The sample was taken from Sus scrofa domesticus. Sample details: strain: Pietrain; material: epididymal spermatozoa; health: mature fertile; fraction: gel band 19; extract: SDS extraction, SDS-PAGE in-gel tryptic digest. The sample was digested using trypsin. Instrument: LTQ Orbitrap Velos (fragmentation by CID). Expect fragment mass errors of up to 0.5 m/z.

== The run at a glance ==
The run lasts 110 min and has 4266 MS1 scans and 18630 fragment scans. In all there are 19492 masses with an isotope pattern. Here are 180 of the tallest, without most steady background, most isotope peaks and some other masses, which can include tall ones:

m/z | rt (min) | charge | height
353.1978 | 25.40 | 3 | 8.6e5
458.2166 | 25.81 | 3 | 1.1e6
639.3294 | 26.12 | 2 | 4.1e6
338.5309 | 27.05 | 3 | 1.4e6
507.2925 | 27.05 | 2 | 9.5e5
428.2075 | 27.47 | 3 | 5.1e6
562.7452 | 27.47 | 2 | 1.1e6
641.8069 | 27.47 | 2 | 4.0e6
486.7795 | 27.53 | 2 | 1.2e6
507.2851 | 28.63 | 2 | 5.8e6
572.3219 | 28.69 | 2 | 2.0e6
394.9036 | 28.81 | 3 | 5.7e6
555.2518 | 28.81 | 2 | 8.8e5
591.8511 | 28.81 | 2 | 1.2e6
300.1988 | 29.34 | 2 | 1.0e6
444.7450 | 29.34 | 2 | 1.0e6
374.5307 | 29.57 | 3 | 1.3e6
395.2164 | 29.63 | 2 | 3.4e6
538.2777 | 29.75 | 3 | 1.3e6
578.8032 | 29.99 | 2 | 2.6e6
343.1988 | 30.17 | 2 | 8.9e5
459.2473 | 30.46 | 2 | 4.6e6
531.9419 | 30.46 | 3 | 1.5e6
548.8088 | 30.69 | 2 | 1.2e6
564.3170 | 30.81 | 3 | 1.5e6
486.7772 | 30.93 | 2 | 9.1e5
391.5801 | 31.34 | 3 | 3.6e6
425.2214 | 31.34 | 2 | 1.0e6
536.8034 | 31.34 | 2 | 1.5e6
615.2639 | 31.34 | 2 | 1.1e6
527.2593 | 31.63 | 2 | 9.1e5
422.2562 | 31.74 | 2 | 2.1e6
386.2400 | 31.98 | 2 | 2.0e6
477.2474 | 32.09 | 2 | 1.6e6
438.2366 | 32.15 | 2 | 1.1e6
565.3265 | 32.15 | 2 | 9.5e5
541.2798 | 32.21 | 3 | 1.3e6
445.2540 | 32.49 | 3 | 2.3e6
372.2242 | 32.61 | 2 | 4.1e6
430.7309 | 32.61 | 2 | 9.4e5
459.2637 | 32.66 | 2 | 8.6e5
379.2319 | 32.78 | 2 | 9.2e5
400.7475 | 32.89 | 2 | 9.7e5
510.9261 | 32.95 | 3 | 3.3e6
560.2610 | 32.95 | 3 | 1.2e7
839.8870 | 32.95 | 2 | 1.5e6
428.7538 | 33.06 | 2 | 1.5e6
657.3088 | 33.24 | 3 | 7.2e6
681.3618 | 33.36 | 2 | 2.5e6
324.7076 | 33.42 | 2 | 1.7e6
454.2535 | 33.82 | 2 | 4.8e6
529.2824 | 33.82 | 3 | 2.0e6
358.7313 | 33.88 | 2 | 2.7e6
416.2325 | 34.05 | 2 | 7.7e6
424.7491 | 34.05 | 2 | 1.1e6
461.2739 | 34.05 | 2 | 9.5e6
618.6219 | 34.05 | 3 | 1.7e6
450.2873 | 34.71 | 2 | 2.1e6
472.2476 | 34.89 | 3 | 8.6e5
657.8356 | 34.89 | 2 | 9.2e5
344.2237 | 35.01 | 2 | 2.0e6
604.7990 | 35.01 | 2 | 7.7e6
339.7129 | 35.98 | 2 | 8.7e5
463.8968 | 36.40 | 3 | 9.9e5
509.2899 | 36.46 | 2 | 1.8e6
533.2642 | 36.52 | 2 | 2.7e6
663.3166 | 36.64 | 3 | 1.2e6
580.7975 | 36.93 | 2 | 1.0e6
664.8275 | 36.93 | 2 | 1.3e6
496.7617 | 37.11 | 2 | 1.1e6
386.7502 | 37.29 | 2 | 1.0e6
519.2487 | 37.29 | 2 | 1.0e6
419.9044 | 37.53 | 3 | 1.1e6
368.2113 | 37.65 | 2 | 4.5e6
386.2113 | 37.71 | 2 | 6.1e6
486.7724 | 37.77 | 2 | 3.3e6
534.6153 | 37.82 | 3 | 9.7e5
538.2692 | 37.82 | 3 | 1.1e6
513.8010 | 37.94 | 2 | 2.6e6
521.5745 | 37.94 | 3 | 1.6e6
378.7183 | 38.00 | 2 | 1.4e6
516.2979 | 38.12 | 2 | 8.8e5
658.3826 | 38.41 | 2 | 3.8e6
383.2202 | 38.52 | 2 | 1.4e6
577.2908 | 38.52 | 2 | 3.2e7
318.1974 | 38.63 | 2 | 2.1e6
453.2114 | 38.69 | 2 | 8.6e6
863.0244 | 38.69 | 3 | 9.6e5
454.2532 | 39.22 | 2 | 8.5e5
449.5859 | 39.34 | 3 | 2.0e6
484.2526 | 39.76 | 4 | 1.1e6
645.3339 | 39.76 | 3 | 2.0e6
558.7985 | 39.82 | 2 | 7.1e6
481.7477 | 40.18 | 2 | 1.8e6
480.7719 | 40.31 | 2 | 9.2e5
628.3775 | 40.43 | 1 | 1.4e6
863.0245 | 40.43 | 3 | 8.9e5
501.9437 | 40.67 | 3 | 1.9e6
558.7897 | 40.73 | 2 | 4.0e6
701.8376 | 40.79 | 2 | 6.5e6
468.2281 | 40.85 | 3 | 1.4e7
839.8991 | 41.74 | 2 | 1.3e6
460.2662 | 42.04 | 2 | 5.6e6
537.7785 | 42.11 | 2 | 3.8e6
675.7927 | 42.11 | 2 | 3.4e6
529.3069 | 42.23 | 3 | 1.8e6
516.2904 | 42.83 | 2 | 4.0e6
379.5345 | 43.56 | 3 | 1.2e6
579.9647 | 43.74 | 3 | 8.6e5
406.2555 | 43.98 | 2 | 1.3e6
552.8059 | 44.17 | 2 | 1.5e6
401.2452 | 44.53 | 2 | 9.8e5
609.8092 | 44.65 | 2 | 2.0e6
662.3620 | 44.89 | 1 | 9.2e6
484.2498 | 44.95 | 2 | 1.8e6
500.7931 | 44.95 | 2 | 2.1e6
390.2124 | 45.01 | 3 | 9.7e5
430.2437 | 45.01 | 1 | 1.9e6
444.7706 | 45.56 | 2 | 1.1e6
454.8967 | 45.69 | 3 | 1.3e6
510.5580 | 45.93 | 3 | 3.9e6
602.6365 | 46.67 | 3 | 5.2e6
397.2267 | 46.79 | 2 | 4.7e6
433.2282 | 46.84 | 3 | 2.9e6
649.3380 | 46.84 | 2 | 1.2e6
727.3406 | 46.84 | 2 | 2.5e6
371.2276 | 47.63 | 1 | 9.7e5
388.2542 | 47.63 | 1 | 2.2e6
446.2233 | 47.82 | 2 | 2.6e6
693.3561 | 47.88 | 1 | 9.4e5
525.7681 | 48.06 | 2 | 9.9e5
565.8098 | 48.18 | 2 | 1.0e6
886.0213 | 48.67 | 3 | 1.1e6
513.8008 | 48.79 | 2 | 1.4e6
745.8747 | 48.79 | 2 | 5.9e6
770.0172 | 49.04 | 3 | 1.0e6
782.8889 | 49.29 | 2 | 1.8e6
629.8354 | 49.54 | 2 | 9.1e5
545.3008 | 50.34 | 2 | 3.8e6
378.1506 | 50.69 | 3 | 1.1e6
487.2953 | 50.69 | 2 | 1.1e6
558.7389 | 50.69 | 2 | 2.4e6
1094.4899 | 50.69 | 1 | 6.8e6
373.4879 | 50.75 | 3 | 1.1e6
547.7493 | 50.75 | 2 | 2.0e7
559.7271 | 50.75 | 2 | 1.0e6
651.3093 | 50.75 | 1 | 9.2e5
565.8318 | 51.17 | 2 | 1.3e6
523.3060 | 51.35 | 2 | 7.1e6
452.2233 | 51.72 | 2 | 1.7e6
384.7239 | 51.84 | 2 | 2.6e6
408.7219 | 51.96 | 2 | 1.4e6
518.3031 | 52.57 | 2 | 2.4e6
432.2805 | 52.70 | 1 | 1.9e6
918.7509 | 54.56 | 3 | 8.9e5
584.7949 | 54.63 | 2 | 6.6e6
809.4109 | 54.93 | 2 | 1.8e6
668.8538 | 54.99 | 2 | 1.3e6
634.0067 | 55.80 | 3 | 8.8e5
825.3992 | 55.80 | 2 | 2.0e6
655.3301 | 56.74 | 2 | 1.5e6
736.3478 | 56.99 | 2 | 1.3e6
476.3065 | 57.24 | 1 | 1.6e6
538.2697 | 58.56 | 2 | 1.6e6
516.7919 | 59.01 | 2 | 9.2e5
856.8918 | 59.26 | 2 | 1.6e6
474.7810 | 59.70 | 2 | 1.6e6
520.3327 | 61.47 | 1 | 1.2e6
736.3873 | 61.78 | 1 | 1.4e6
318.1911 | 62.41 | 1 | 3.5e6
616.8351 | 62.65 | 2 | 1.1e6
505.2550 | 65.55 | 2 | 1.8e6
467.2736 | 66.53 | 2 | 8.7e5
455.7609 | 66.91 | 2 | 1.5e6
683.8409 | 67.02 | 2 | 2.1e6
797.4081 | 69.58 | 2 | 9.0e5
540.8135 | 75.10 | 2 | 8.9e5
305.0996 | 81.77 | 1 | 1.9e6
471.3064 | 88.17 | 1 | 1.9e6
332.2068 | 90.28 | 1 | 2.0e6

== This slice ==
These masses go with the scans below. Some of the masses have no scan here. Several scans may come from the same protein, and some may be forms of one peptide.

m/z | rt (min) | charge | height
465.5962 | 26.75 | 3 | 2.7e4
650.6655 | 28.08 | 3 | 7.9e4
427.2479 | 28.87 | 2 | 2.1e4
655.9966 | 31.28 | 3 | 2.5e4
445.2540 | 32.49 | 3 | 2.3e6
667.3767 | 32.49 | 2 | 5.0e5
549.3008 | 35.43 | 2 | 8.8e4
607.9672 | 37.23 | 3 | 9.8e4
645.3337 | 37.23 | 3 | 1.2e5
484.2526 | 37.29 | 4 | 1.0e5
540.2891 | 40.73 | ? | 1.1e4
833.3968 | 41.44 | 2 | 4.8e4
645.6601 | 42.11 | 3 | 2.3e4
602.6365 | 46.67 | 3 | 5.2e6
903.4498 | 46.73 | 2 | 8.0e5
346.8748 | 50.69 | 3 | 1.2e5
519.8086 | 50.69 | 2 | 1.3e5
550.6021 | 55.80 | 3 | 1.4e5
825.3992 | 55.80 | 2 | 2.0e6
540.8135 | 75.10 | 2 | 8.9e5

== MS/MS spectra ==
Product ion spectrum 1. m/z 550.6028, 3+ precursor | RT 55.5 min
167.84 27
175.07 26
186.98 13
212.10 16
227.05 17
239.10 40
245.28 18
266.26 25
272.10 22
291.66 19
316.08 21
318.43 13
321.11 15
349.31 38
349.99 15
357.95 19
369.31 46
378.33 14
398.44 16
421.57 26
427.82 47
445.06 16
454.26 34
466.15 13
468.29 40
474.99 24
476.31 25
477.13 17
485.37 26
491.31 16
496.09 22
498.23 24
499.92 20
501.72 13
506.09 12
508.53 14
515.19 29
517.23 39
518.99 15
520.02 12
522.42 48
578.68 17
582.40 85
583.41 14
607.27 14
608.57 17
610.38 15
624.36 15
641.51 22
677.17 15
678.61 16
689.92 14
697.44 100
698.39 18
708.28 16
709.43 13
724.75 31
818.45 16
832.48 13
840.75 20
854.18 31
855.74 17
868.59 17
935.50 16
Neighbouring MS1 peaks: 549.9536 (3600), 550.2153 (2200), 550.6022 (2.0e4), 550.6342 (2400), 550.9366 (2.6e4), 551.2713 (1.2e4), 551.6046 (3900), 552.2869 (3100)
Fragment assignments: {"y1": 175.07, "b2": 212.10, "y2": 272.10, "y6^2+": 349.31, "b7^2+": 427.82, "b8-H2O^2+ or y4-NH3": 468.29, "y4": 485.37, "y5": 582.40, "b5-NH3 or y10^2+": 607.27, "b5": 624.36, "b12^2+": 689.92, "y6": 697.44, "y6 iso1": 698.39, "b7": 854.18}
Best candidate: NPEPWETVDPNVPR (prob. 0.99)
Protein: Normal mucosa of esophagus-specific gene 1 protein (A0A8D1GCT8)

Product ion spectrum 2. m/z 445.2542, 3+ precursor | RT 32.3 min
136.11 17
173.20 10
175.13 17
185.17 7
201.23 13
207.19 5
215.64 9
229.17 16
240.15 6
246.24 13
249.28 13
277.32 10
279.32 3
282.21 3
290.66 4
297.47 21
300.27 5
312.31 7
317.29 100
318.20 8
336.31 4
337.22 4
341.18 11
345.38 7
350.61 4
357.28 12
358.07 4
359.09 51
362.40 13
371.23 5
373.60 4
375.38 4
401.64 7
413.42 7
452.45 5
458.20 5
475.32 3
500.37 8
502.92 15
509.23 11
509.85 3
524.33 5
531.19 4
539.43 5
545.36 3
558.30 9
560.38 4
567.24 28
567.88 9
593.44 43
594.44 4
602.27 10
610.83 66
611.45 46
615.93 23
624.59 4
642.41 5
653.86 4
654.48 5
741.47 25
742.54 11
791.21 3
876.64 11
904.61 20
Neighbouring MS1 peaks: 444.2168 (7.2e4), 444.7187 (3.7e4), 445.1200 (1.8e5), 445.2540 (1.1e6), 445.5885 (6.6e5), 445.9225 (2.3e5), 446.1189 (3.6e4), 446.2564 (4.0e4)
Fragment assignments: {"imm Y": 136.11, "a2": 173.20, "y1": 175.13, "b2": 201.23, "y4^2+": 215.64, "y2": 246.24, "y5^2+": 297.47, "y3-NH3": 300.27, "b3-H2O": 312.31, "y3": 317.29, "b7-H2O^2+": 362.40, "b7^2+": 371.23, "y9^2+": 502.92, "b9^2+": 509.23, "y10^2+": 567.24, "y5": 593.44, "y5 iso1": 594.44, "y11^2+": 610.83, "b6": 642.41, "b7": 741.47, "b7 iso1": 742.54, "y8": 876.64, "b8": 904.61}
Best candidate: ISEKPSVYLAAR (prob. 0.99)
Protein: Cylicin N-terminal domain-containing protein (A0A8D1BR30)

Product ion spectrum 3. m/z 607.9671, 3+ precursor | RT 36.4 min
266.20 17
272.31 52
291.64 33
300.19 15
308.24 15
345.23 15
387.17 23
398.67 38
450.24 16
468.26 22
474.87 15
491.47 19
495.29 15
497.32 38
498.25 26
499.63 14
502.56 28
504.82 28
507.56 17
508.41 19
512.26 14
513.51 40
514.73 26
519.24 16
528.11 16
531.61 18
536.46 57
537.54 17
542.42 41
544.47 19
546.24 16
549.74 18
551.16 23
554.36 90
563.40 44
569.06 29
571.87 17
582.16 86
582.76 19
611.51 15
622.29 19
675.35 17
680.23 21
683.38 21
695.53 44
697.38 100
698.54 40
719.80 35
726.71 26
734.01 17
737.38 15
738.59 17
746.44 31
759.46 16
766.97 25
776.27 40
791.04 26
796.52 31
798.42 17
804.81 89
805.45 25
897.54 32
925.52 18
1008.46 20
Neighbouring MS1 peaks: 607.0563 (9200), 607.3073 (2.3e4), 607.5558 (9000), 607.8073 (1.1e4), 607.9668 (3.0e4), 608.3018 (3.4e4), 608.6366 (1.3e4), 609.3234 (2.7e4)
Fragment assignments: {"y2": 272.31, "y7^2+ or b6^2+": 398.67, "b4": 497.32, "b8-H2O^2+ or y9-H2O^2+": 504.82, "b9-H2O^2+": 554.36, "b9^2+": 563.40, "y6": 697.38, "y6 iso1": 698.54, "b12^2+": 726.71, "b13-H2O^2+": 766.97, "b13^2+ or y13^2+": 776.27, "y7": 796.52, "y8": 897.54, "b7": 925.52}
Best candidate: RNPEPW(+15.99)ETVDPNVPR (prob. 0.45) or RNPEP(+15.99)WETVDPNVPR (prob. 0.15) or RNP(+15.99)EPWETVDPNVPR (prob. 0.10) or something unlisted (prob. 0.30)
Protein: Normal mucosa of esophagus-specific gene 1 protein (A0A8D1GCT8), if the peptide is right

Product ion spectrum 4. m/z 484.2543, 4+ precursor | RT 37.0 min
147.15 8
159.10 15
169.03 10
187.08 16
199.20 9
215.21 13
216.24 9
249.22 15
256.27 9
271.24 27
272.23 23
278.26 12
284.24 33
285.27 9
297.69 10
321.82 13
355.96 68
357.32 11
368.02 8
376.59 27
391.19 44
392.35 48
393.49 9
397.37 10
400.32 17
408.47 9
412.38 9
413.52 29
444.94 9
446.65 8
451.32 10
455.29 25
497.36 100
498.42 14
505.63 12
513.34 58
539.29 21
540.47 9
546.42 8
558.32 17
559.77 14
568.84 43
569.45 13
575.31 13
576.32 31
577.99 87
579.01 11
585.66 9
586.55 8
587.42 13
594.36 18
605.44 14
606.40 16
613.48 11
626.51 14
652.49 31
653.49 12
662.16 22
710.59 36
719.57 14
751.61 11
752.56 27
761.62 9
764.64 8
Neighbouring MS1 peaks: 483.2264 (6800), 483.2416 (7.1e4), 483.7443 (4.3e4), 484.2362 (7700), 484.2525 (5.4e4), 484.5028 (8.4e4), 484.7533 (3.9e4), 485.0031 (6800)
Fragment assignments: {"y1": 147.15, "imm W": 159.10, "b4^2+": 249.22, "b2": 271.24, "b5^2+": 297.69, "y6^2+": 355.96, "y3": 400.32, "b7^2+": 455.29, "b4": 497.36, "b4 iso1": 498.42, "y9^2+": 513.34, "b5-H2O": 576.32, "y10^2+": 577.99, "b5": 594.36, "y5": 613.48, "b11-H2O^2+": 652.49, "y6": 710.59, "y12^2+": 719.57}
Best candidate: RNPEPWETVDPNVPRK (prob. 0.99)
Protein: Normal mucosa of esophagus-specific gene 1 protein (A0A8D1GCT8)

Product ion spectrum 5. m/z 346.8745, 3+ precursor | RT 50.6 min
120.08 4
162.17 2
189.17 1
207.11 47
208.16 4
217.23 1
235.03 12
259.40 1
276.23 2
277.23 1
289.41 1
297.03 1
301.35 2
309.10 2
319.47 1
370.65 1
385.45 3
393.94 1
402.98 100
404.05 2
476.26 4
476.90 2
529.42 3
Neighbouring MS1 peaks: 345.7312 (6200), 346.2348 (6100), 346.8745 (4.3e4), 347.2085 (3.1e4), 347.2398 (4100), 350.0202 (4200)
Fragment assignments: {"imm F": 120.08, "a2": 207.11, "b2": 235.03, "y6^2+": 402.98, "y7^2+": 476.26, "y4": 529.42}
Best candidate: SFFQLLRK (prob. 0.98)
Protein: Normal mucosa of esophagus-specific gene 1 protein (A0A8D1GCT8)

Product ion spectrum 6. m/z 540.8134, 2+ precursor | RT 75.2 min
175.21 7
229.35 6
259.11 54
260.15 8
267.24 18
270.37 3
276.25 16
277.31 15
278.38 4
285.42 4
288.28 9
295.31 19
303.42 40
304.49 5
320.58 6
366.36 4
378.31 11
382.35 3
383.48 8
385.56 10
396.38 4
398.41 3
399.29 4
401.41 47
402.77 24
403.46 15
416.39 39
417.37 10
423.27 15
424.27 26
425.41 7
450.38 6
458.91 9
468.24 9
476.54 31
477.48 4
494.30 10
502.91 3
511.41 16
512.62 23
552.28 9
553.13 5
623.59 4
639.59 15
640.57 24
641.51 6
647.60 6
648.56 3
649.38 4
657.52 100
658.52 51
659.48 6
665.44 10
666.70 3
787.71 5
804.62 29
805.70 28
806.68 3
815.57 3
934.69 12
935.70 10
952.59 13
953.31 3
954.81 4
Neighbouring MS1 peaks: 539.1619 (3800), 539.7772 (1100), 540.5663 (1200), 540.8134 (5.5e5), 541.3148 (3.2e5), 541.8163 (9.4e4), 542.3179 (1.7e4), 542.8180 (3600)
Fragment assignments: {"b2-H2O": 259.11, "y2": 303.42, "a3": 396.38, "y3-H2O": 398.41, "y3-NH3": 399.29, "y6^2+": 402.77, "y3": 416.39, "y3 iso1": 417.37, "b3": 424.27, "b3 iso1": 425.41, "y7^2+": 476.54, "b4": 552.28, "y5-NH3": 640.57, "y5-NH3 iso1": 641.51, "y5": 657.52, "y5 iso1": 658.52, "b5": 665.44, "y6": 804.62, "b7 or y7-NH3": 934.69}
Best candidate: (+42.01)-SFFQLLRK (prob. 0.99)
Protein: Normal mucosa of esophagus-specific gene 1 protein (A0A8D1GCT8)

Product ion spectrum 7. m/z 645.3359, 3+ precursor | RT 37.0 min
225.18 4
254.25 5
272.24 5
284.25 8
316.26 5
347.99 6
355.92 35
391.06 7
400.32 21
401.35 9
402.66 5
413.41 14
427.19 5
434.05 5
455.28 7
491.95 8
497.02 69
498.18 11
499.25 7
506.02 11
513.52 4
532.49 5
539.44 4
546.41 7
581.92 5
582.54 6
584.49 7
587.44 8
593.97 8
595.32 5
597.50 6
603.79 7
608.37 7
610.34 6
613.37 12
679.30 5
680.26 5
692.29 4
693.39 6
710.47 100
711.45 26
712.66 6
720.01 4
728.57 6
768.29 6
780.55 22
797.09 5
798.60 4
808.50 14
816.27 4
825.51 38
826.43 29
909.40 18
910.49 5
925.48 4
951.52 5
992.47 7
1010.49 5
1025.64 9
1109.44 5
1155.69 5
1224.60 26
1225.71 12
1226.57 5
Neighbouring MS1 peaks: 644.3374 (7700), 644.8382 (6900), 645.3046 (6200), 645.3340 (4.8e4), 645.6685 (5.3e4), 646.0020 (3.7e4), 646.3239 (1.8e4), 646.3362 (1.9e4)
Same neutral mass as scan 4, at another charge and at about the same time. Recurring here: that scan's b7^2+, y3, y5, y6, y6^2+ and y9^2+.
Fragment assignments: {"b2-NH3": 254.25, "y6^2+": 355.92, "y3": 400.32, "y7^2+": 413.41, "b7^2+": 455.28, "b8-H2O^2+": 497.02, "b8^2+": 506.02, "y9^2+": 513.52, "y5": 613.37, "y6-NH3": 693.39, "y6": 710.47, "y6 iso1": 711.45, "b6": 780.55, "y7-NH3": 808.50, "y7": 825.51, "b7": 909.40, "b7 iso1": 910.49, "b8-H2O": 992.47, "b8": 1010.49, "y9": 1025.64, "b10": 1224.60, "b10 iso1": 1225.71}
Best candidate: RNPEPWETVDPNVPRK (prob. 0.99)
Protein: Normal mucosa of esophagus-specific gene 1 protein (A0A8D1GCT8)

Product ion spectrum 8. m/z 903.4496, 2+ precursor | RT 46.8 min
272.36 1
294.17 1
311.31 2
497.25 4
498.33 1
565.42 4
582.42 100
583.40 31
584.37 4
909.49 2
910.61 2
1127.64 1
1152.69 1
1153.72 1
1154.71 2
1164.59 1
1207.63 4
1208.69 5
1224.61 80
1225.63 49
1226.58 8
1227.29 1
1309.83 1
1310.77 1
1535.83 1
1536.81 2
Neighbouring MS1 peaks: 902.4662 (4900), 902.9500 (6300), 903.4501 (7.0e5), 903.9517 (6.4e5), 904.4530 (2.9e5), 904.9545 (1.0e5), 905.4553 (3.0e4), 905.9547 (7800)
Against scan 7, this peptide measures about 128.10 Da lighter. The peaks in common include that scan's b7 and b10. Shifted by that mass: scan 7's y6 to 582.42 (y5 here).
Fragment assignments: {"b4": 497.25, "b4 iso1": 498.33, "y5-NH3": 565.42, "y5": 582.42, "y5 iso1": 583.40, "b7": 909.49, "b7 iso1": 910.61, "b10-NH3": 1207.63, "b10": 1224.61, "b10 iso1": 1225.63}
Best candidate: RNPEPWETVDPNVPR (prob. 0.90)
Protein: Normal mucosa of esophagus-specific gene 1 protein (A0A8D1GCT8)

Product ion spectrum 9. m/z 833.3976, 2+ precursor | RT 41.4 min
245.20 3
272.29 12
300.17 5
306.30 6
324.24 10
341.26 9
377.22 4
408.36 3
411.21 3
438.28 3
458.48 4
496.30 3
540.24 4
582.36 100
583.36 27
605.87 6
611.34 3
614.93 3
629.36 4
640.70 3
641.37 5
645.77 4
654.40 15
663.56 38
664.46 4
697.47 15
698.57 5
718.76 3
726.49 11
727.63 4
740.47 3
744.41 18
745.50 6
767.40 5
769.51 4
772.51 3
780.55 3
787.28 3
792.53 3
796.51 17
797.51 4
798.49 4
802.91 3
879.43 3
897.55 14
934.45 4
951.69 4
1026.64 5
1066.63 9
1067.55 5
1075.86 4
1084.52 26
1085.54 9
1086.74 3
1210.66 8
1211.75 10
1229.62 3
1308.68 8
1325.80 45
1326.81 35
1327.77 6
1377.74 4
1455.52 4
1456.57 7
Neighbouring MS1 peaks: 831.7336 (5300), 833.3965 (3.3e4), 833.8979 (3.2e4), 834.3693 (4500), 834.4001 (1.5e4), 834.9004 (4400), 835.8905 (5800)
Relative to scan 1, the neutral mass is about 15.99 Da heavier. Recurring here: scan 1's y2, y5 and y6.
Fragment assignments: {"y2": 272.29, "b3-NH3": 324.24, "b3": 341.26, "b4": 438.28, "y5": 582.36, "y5 iso1": 583.36, "y10^2+": 614.93, "y11-H2O^2+": 654.40, "y11^2+": 663.56, "y6": 697.47, "y6 iso1": 698.57, "b6": 769.51, "y7": 796.51, "y7 iso1": 797.51, "y8": 897.55, "y9": 1026.64, "b9-H2O": 1066.63, "b9": 1084.52, "b9 iso1": 1085.54, "y10-H2O": 1210.66, "y10-NH3": 1211.75, "y11-NH3": 1308.68, "y11": 1325.80, "y11 iso1": 1326.81, "b12-NH3": 1377.74}
Best candidate: NPEPW(+15.99)ETVDPNVPR (prob. 0.75) or something unlisted (prob. 0.25)
Protein: Normal mucosa of esophagus-specific gene 1 protein (A0A8D1GCT8), if the peptide is right

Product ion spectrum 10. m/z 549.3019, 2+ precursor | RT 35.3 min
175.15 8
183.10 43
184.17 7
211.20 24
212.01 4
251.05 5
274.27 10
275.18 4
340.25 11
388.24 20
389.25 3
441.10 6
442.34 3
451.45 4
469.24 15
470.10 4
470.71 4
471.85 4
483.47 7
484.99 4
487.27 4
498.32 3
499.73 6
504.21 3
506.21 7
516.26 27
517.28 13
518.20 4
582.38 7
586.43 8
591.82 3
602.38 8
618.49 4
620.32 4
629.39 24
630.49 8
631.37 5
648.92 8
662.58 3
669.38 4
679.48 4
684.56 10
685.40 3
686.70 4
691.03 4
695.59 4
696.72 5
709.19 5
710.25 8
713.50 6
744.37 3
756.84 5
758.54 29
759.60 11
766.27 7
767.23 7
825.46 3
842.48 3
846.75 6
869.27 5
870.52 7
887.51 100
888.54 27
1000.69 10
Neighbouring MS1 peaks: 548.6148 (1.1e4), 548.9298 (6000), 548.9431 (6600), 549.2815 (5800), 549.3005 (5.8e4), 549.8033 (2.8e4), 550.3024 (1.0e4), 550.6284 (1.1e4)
Fragment assignments: {"y1": 175.15, "a2": 183.10, "b2": 211.20, "y2": 274.27, "b3": 340.25, "y3": 388.24, "y3 iso1": 389.25, "b4": 469.24, "b4 iso1": 470.10, "y4-H2O": 498.32, "y4": 516.26, "b5": 582.38, "y5": 629.39, "y5 iso1": 630.49, "y6": 758.54, "y6 iso1": 759.60, "y7-NH3": 870.52, "y7": 887.51, "y7 iso1": 888.54, "y8": 1000.69}
Best candidate: PIEELQNVR (prob. 0.99)
Protein: Normal mucosa of esophagus-specific gene 1 protein (A0A8D1GCT8)

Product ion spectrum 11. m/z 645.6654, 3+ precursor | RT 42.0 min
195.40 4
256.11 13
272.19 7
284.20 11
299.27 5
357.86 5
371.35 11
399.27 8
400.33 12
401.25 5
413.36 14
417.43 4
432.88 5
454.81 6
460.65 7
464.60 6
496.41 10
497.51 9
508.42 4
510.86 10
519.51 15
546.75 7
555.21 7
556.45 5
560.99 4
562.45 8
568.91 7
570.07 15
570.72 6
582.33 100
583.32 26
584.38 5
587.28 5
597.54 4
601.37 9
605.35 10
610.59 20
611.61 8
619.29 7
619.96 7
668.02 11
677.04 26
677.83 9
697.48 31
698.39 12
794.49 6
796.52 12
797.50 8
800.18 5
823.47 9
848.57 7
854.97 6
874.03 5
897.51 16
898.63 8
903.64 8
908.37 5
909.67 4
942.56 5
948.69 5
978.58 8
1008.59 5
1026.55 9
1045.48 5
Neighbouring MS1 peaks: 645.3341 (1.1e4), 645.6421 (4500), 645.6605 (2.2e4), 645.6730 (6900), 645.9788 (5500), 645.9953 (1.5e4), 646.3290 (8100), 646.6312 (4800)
Fragment assignments: {"y2": 272.19, "y3": 371.35, "b3": 399.27, "b10^3+": 413.36, "b7^2+": 454.81, "b4": 496.41, "b8^2+": 519.51, "b9^2+": 570.07, "y5": 582.33, "y5 iso1": 583.32, "b10-H2O^2+": 610.59, "b11-H2O^2+": 668.02, "b11^2+": 677.04, "y6": 697.48, "y6 iso1": 698.39, "y7": 796.52, "y7 iso1": 797.50, "y8": 897.51, "y8 iso1": 898.63, "y15^2+": 903.64, "y9-H2O": 1008.59, "y9": 1026.55}
Best candidate: KRNPEPWETVDPNVPR selected as M+1 (prob. 0.85) or something unlisted (prob. 0.15)
Protein: Normal mucosa of esophagus-specific gene 1 protein (A0A8D1GCT8)

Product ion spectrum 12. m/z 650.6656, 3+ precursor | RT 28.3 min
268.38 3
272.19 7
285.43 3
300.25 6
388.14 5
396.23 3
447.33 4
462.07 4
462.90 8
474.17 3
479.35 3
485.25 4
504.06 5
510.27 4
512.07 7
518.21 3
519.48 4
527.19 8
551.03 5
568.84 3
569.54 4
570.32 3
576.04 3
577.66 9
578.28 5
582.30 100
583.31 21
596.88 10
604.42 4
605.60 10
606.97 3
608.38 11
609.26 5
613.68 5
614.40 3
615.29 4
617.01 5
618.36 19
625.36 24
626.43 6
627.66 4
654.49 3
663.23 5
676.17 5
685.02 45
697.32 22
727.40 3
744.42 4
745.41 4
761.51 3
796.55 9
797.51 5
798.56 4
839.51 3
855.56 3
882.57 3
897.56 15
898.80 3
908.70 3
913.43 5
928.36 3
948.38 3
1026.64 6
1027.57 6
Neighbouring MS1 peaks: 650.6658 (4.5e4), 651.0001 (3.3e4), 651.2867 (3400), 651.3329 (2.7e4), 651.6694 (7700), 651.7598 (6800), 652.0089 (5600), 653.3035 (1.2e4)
Relative to scan 1, the neutral mass is about 300.19 Da heavier. Recurring here: scan 1's y2, y4, y5 and y6. Moved by the same mass, divided by the ion's charge: that scan's b7^2+ to 577.66 (b9^2+ here).
Fragment assignments: {"y2": 272.19, "b7^2+": 462.90, "y4": 485.25, "b9^2+": 577.66, "y5": 582.30, "y5 iso1": 583.31, "b5-NH3 or y15^3+": 608.38, "b10-H2O^2+": 618.36, "b5": 625.36, "b5 iso1": 626.43, "b11^2+": 685.02, "y6": 697.32, "y7": 796.55, "y7 iso1": 797.51, "y8": 897.56, "y9": 1026.64}
Best candidate: KRNPEPW(+15.99)ETVDPNVPR (prob. 0.50) or KRNPEP(+15.99)WETVDPNVPR (prob. 0.20) or something unlisted (prob. 0.30)
Protein: Normal mucosa of esophagus-specific gene 1 protein (A0A8D1GCT8), if the peptide is right

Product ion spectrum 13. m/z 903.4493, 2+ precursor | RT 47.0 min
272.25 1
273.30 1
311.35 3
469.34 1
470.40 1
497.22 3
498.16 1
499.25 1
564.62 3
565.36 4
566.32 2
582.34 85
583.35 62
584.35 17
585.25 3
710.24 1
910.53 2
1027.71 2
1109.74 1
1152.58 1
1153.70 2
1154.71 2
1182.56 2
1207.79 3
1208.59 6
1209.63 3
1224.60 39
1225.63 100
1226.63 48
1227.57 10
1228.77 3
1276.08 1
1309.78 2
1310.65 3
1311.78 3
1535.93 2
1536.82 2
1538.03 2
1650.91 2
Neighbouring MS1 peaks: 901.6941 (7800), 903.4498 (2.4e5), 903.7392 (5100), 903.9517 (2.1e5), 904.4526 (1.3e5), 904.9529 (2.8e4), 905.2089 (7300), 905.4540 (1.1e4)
Same precursor as scan 8 and at about the same time. Shared peaks include scan 8's b4, b10 and y5.
Fragment assignments: {"y2": 272.25, "b4": 497.22, "y5-NH3": 565.36, "y5": 582.34, "b10-NH3": 1207.79, "b10": 1224.60, "y11": 1309.78}
Best candidate: RNPEPWETVDPNVPR (prob. 0.90)
Protein: Normal mucosa of esophagus-specific gene 1 protein (A0A8D1GCT8)

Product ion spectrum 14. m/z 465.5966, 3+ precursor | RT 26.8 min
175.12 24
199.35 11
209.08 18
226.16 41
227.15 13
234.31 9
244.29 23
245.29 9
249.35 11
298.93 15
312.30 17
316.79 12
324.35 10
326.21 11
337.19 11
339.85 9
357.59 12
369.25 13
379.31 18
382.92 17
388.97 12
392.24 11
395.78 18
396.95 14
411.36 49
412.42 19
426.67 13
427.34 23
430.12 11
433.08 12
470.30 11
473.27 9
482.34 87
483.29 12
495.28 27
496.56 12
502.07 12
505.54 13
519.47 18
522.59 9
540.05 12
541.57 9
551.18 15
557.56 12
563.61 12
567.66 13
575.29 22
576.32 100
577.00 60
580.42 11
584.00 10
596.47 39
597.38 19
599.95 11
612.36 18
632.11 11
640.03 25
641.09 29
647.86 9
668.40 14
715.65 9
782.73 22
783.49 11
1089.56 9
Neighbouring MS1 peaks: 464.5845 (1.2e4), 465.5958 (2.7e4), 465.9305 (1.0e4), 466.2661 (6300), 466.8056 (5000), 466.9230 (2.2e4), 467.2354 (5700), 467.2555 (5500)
Fragment assignments: {"y1": 175.12, "b2-H2O": 226.16, "b2": 244.29, "y2": 312.30, "b7^2+": 357.59, "y3": 411.36, "y3 iso1": 412.42, "y4": 482.34, "y4 iso1": 483.29, "b5-H2O": 495.28, "y11^2+": 576.32, "b6": 612.36}
Best candidate: DKPTAVTSLAVHR (prob. 0.99)
Protein: 6-phosphofructo-2-kinase/fructose-2,6-bisphosphatase 2 (PFKFB2, A0A480I4Z0)

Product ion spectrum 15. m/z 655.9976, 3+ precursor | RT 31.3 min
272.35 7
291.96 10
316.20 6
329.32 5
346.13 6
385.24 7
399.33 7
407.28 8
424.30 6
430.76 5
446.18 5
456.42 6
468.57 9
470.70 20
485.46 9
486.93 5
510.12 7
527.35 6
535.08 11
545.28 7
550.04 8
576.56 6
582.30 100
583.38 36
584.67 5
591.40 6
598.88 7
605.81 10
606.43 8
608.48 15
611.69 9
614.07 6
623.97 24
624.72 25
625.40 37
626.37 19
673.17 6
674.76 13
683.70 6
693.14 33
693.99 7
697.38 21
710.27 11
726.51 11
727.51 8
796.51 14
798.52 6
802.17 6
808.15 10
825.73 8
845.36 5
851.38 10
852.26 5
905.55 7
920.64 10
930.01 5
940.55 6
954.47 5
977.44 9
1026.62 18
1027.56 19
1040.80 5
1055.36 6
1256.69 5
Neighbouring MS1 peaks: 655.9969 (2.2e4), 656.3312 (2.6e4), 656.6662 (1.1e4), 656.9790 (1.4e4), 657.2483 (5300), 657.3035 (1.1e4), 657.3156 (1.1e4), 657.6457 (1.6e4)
Fragment assignments: nothing assigned
Best candidate: not identified

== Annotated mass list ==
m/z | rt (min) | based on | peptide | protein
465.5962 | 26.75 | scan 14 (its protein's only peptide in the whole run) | DKPTAVTSLAVHR | PFKFB2 (rests on one peptide)
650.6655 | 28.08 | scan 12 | KRNPEPW(+15.99)ETVDPNVPR (uncertain) | Normal mucosa of esophagus-specific gene 1 protein (A0A8D1GCT8), if the peptide is right
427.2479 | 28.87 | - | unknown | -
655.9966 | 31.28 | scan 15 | unknown | -
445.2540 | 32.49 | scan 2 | ISEKPSVYLAAR | Cylicin N-terminal domain-containing protein (A0A8D1BR30)
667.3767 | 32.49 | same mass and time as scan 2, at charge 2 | ISEKPSVYLAAR | Cylicin N-terminal domain-containing protein (A0A8D1BR30)
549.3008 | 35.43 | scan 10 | PIEELQNVR | Normal mucosa of esophagus-specific gene 1 protein (A0A8D1GCT8)
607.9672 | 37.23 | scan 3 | RNPEPW(+15.99)ETVDPNVPR (only a guess) | Normal mucosa of esophagus-specific gene 1 protein (A0A8D1GCT8), if the peptide is right
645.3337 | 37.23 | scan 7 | RNPEPWETVDPNVPRK | Normal mucosa of esophagus-specific gene 1 protein (A0A8D1GCT8)
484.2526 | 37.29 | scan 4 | RNPEPWETVDPNVPRK | Normal mucosa of esophagus-specific gene 1 protein (A0A8D1GCT8)
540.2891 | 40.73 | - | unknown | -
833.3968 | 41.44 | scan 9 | NPEPW(+15.99)ETVDPNVPR (uncertain) | Normal mucosa of esophagus-specific gene 1 protein (A0A8D1GCT8), if the peptide is right
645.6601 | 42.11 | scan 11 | KRNPEPWETVDPNVPR selected as M+1 | Normal mucosa of esophagus-specific gene 1 protein (A0A8D1GCT8)
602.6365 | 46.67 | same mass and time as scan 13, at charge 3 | RNPEPWETVDPNVPR | Normal mucosa of esophagus-specific gene 1 protein (A0A8D1GCT8)
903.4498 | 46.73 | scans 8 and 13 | RNPEPWETVDPNVPR | Normal mucosa of esophagus-specific gene 1 protein (A0A8D1GCT8)
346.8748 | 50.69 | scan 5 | SFFQLLRK | Normal mucosa of esophagus-specific gene 1 protein (A0A8D1GCT8)
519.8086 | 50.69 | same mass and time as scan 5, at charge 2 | SFFQLLRK | Normal mucosa of esophagus-specific gene 1 protein (A0A8D1GCT8)
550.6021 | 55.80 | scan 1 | NPEPWETVDPNVPR | Normal mucosa of esophagus-specific gene 1 protein (A0A8D1GCT8)
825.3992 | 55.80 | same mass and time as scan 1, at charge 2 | NPEPWETVDPNVPR | Normal mucosa of esophagus-specific gene 1 protein (A0A8D1GCT8)
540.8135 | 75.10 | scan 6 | (+42.01)-SFFQLLRK | Normal mucosa of esophagus-specific gene 1 protein (A0A8D1GCT8)

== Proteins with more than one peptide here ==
- Scans 1, 4, 5, 6, 7, 8, 10, 11 and 13: 6 peptides of Normal mucosa of esophagus-specific gene 1 protein (A0A8D1GCT8). These scans cover residues 46-53, 89-105 and 115-123 of its 127 residues. Scans 3, 9 and 12 may belong here too.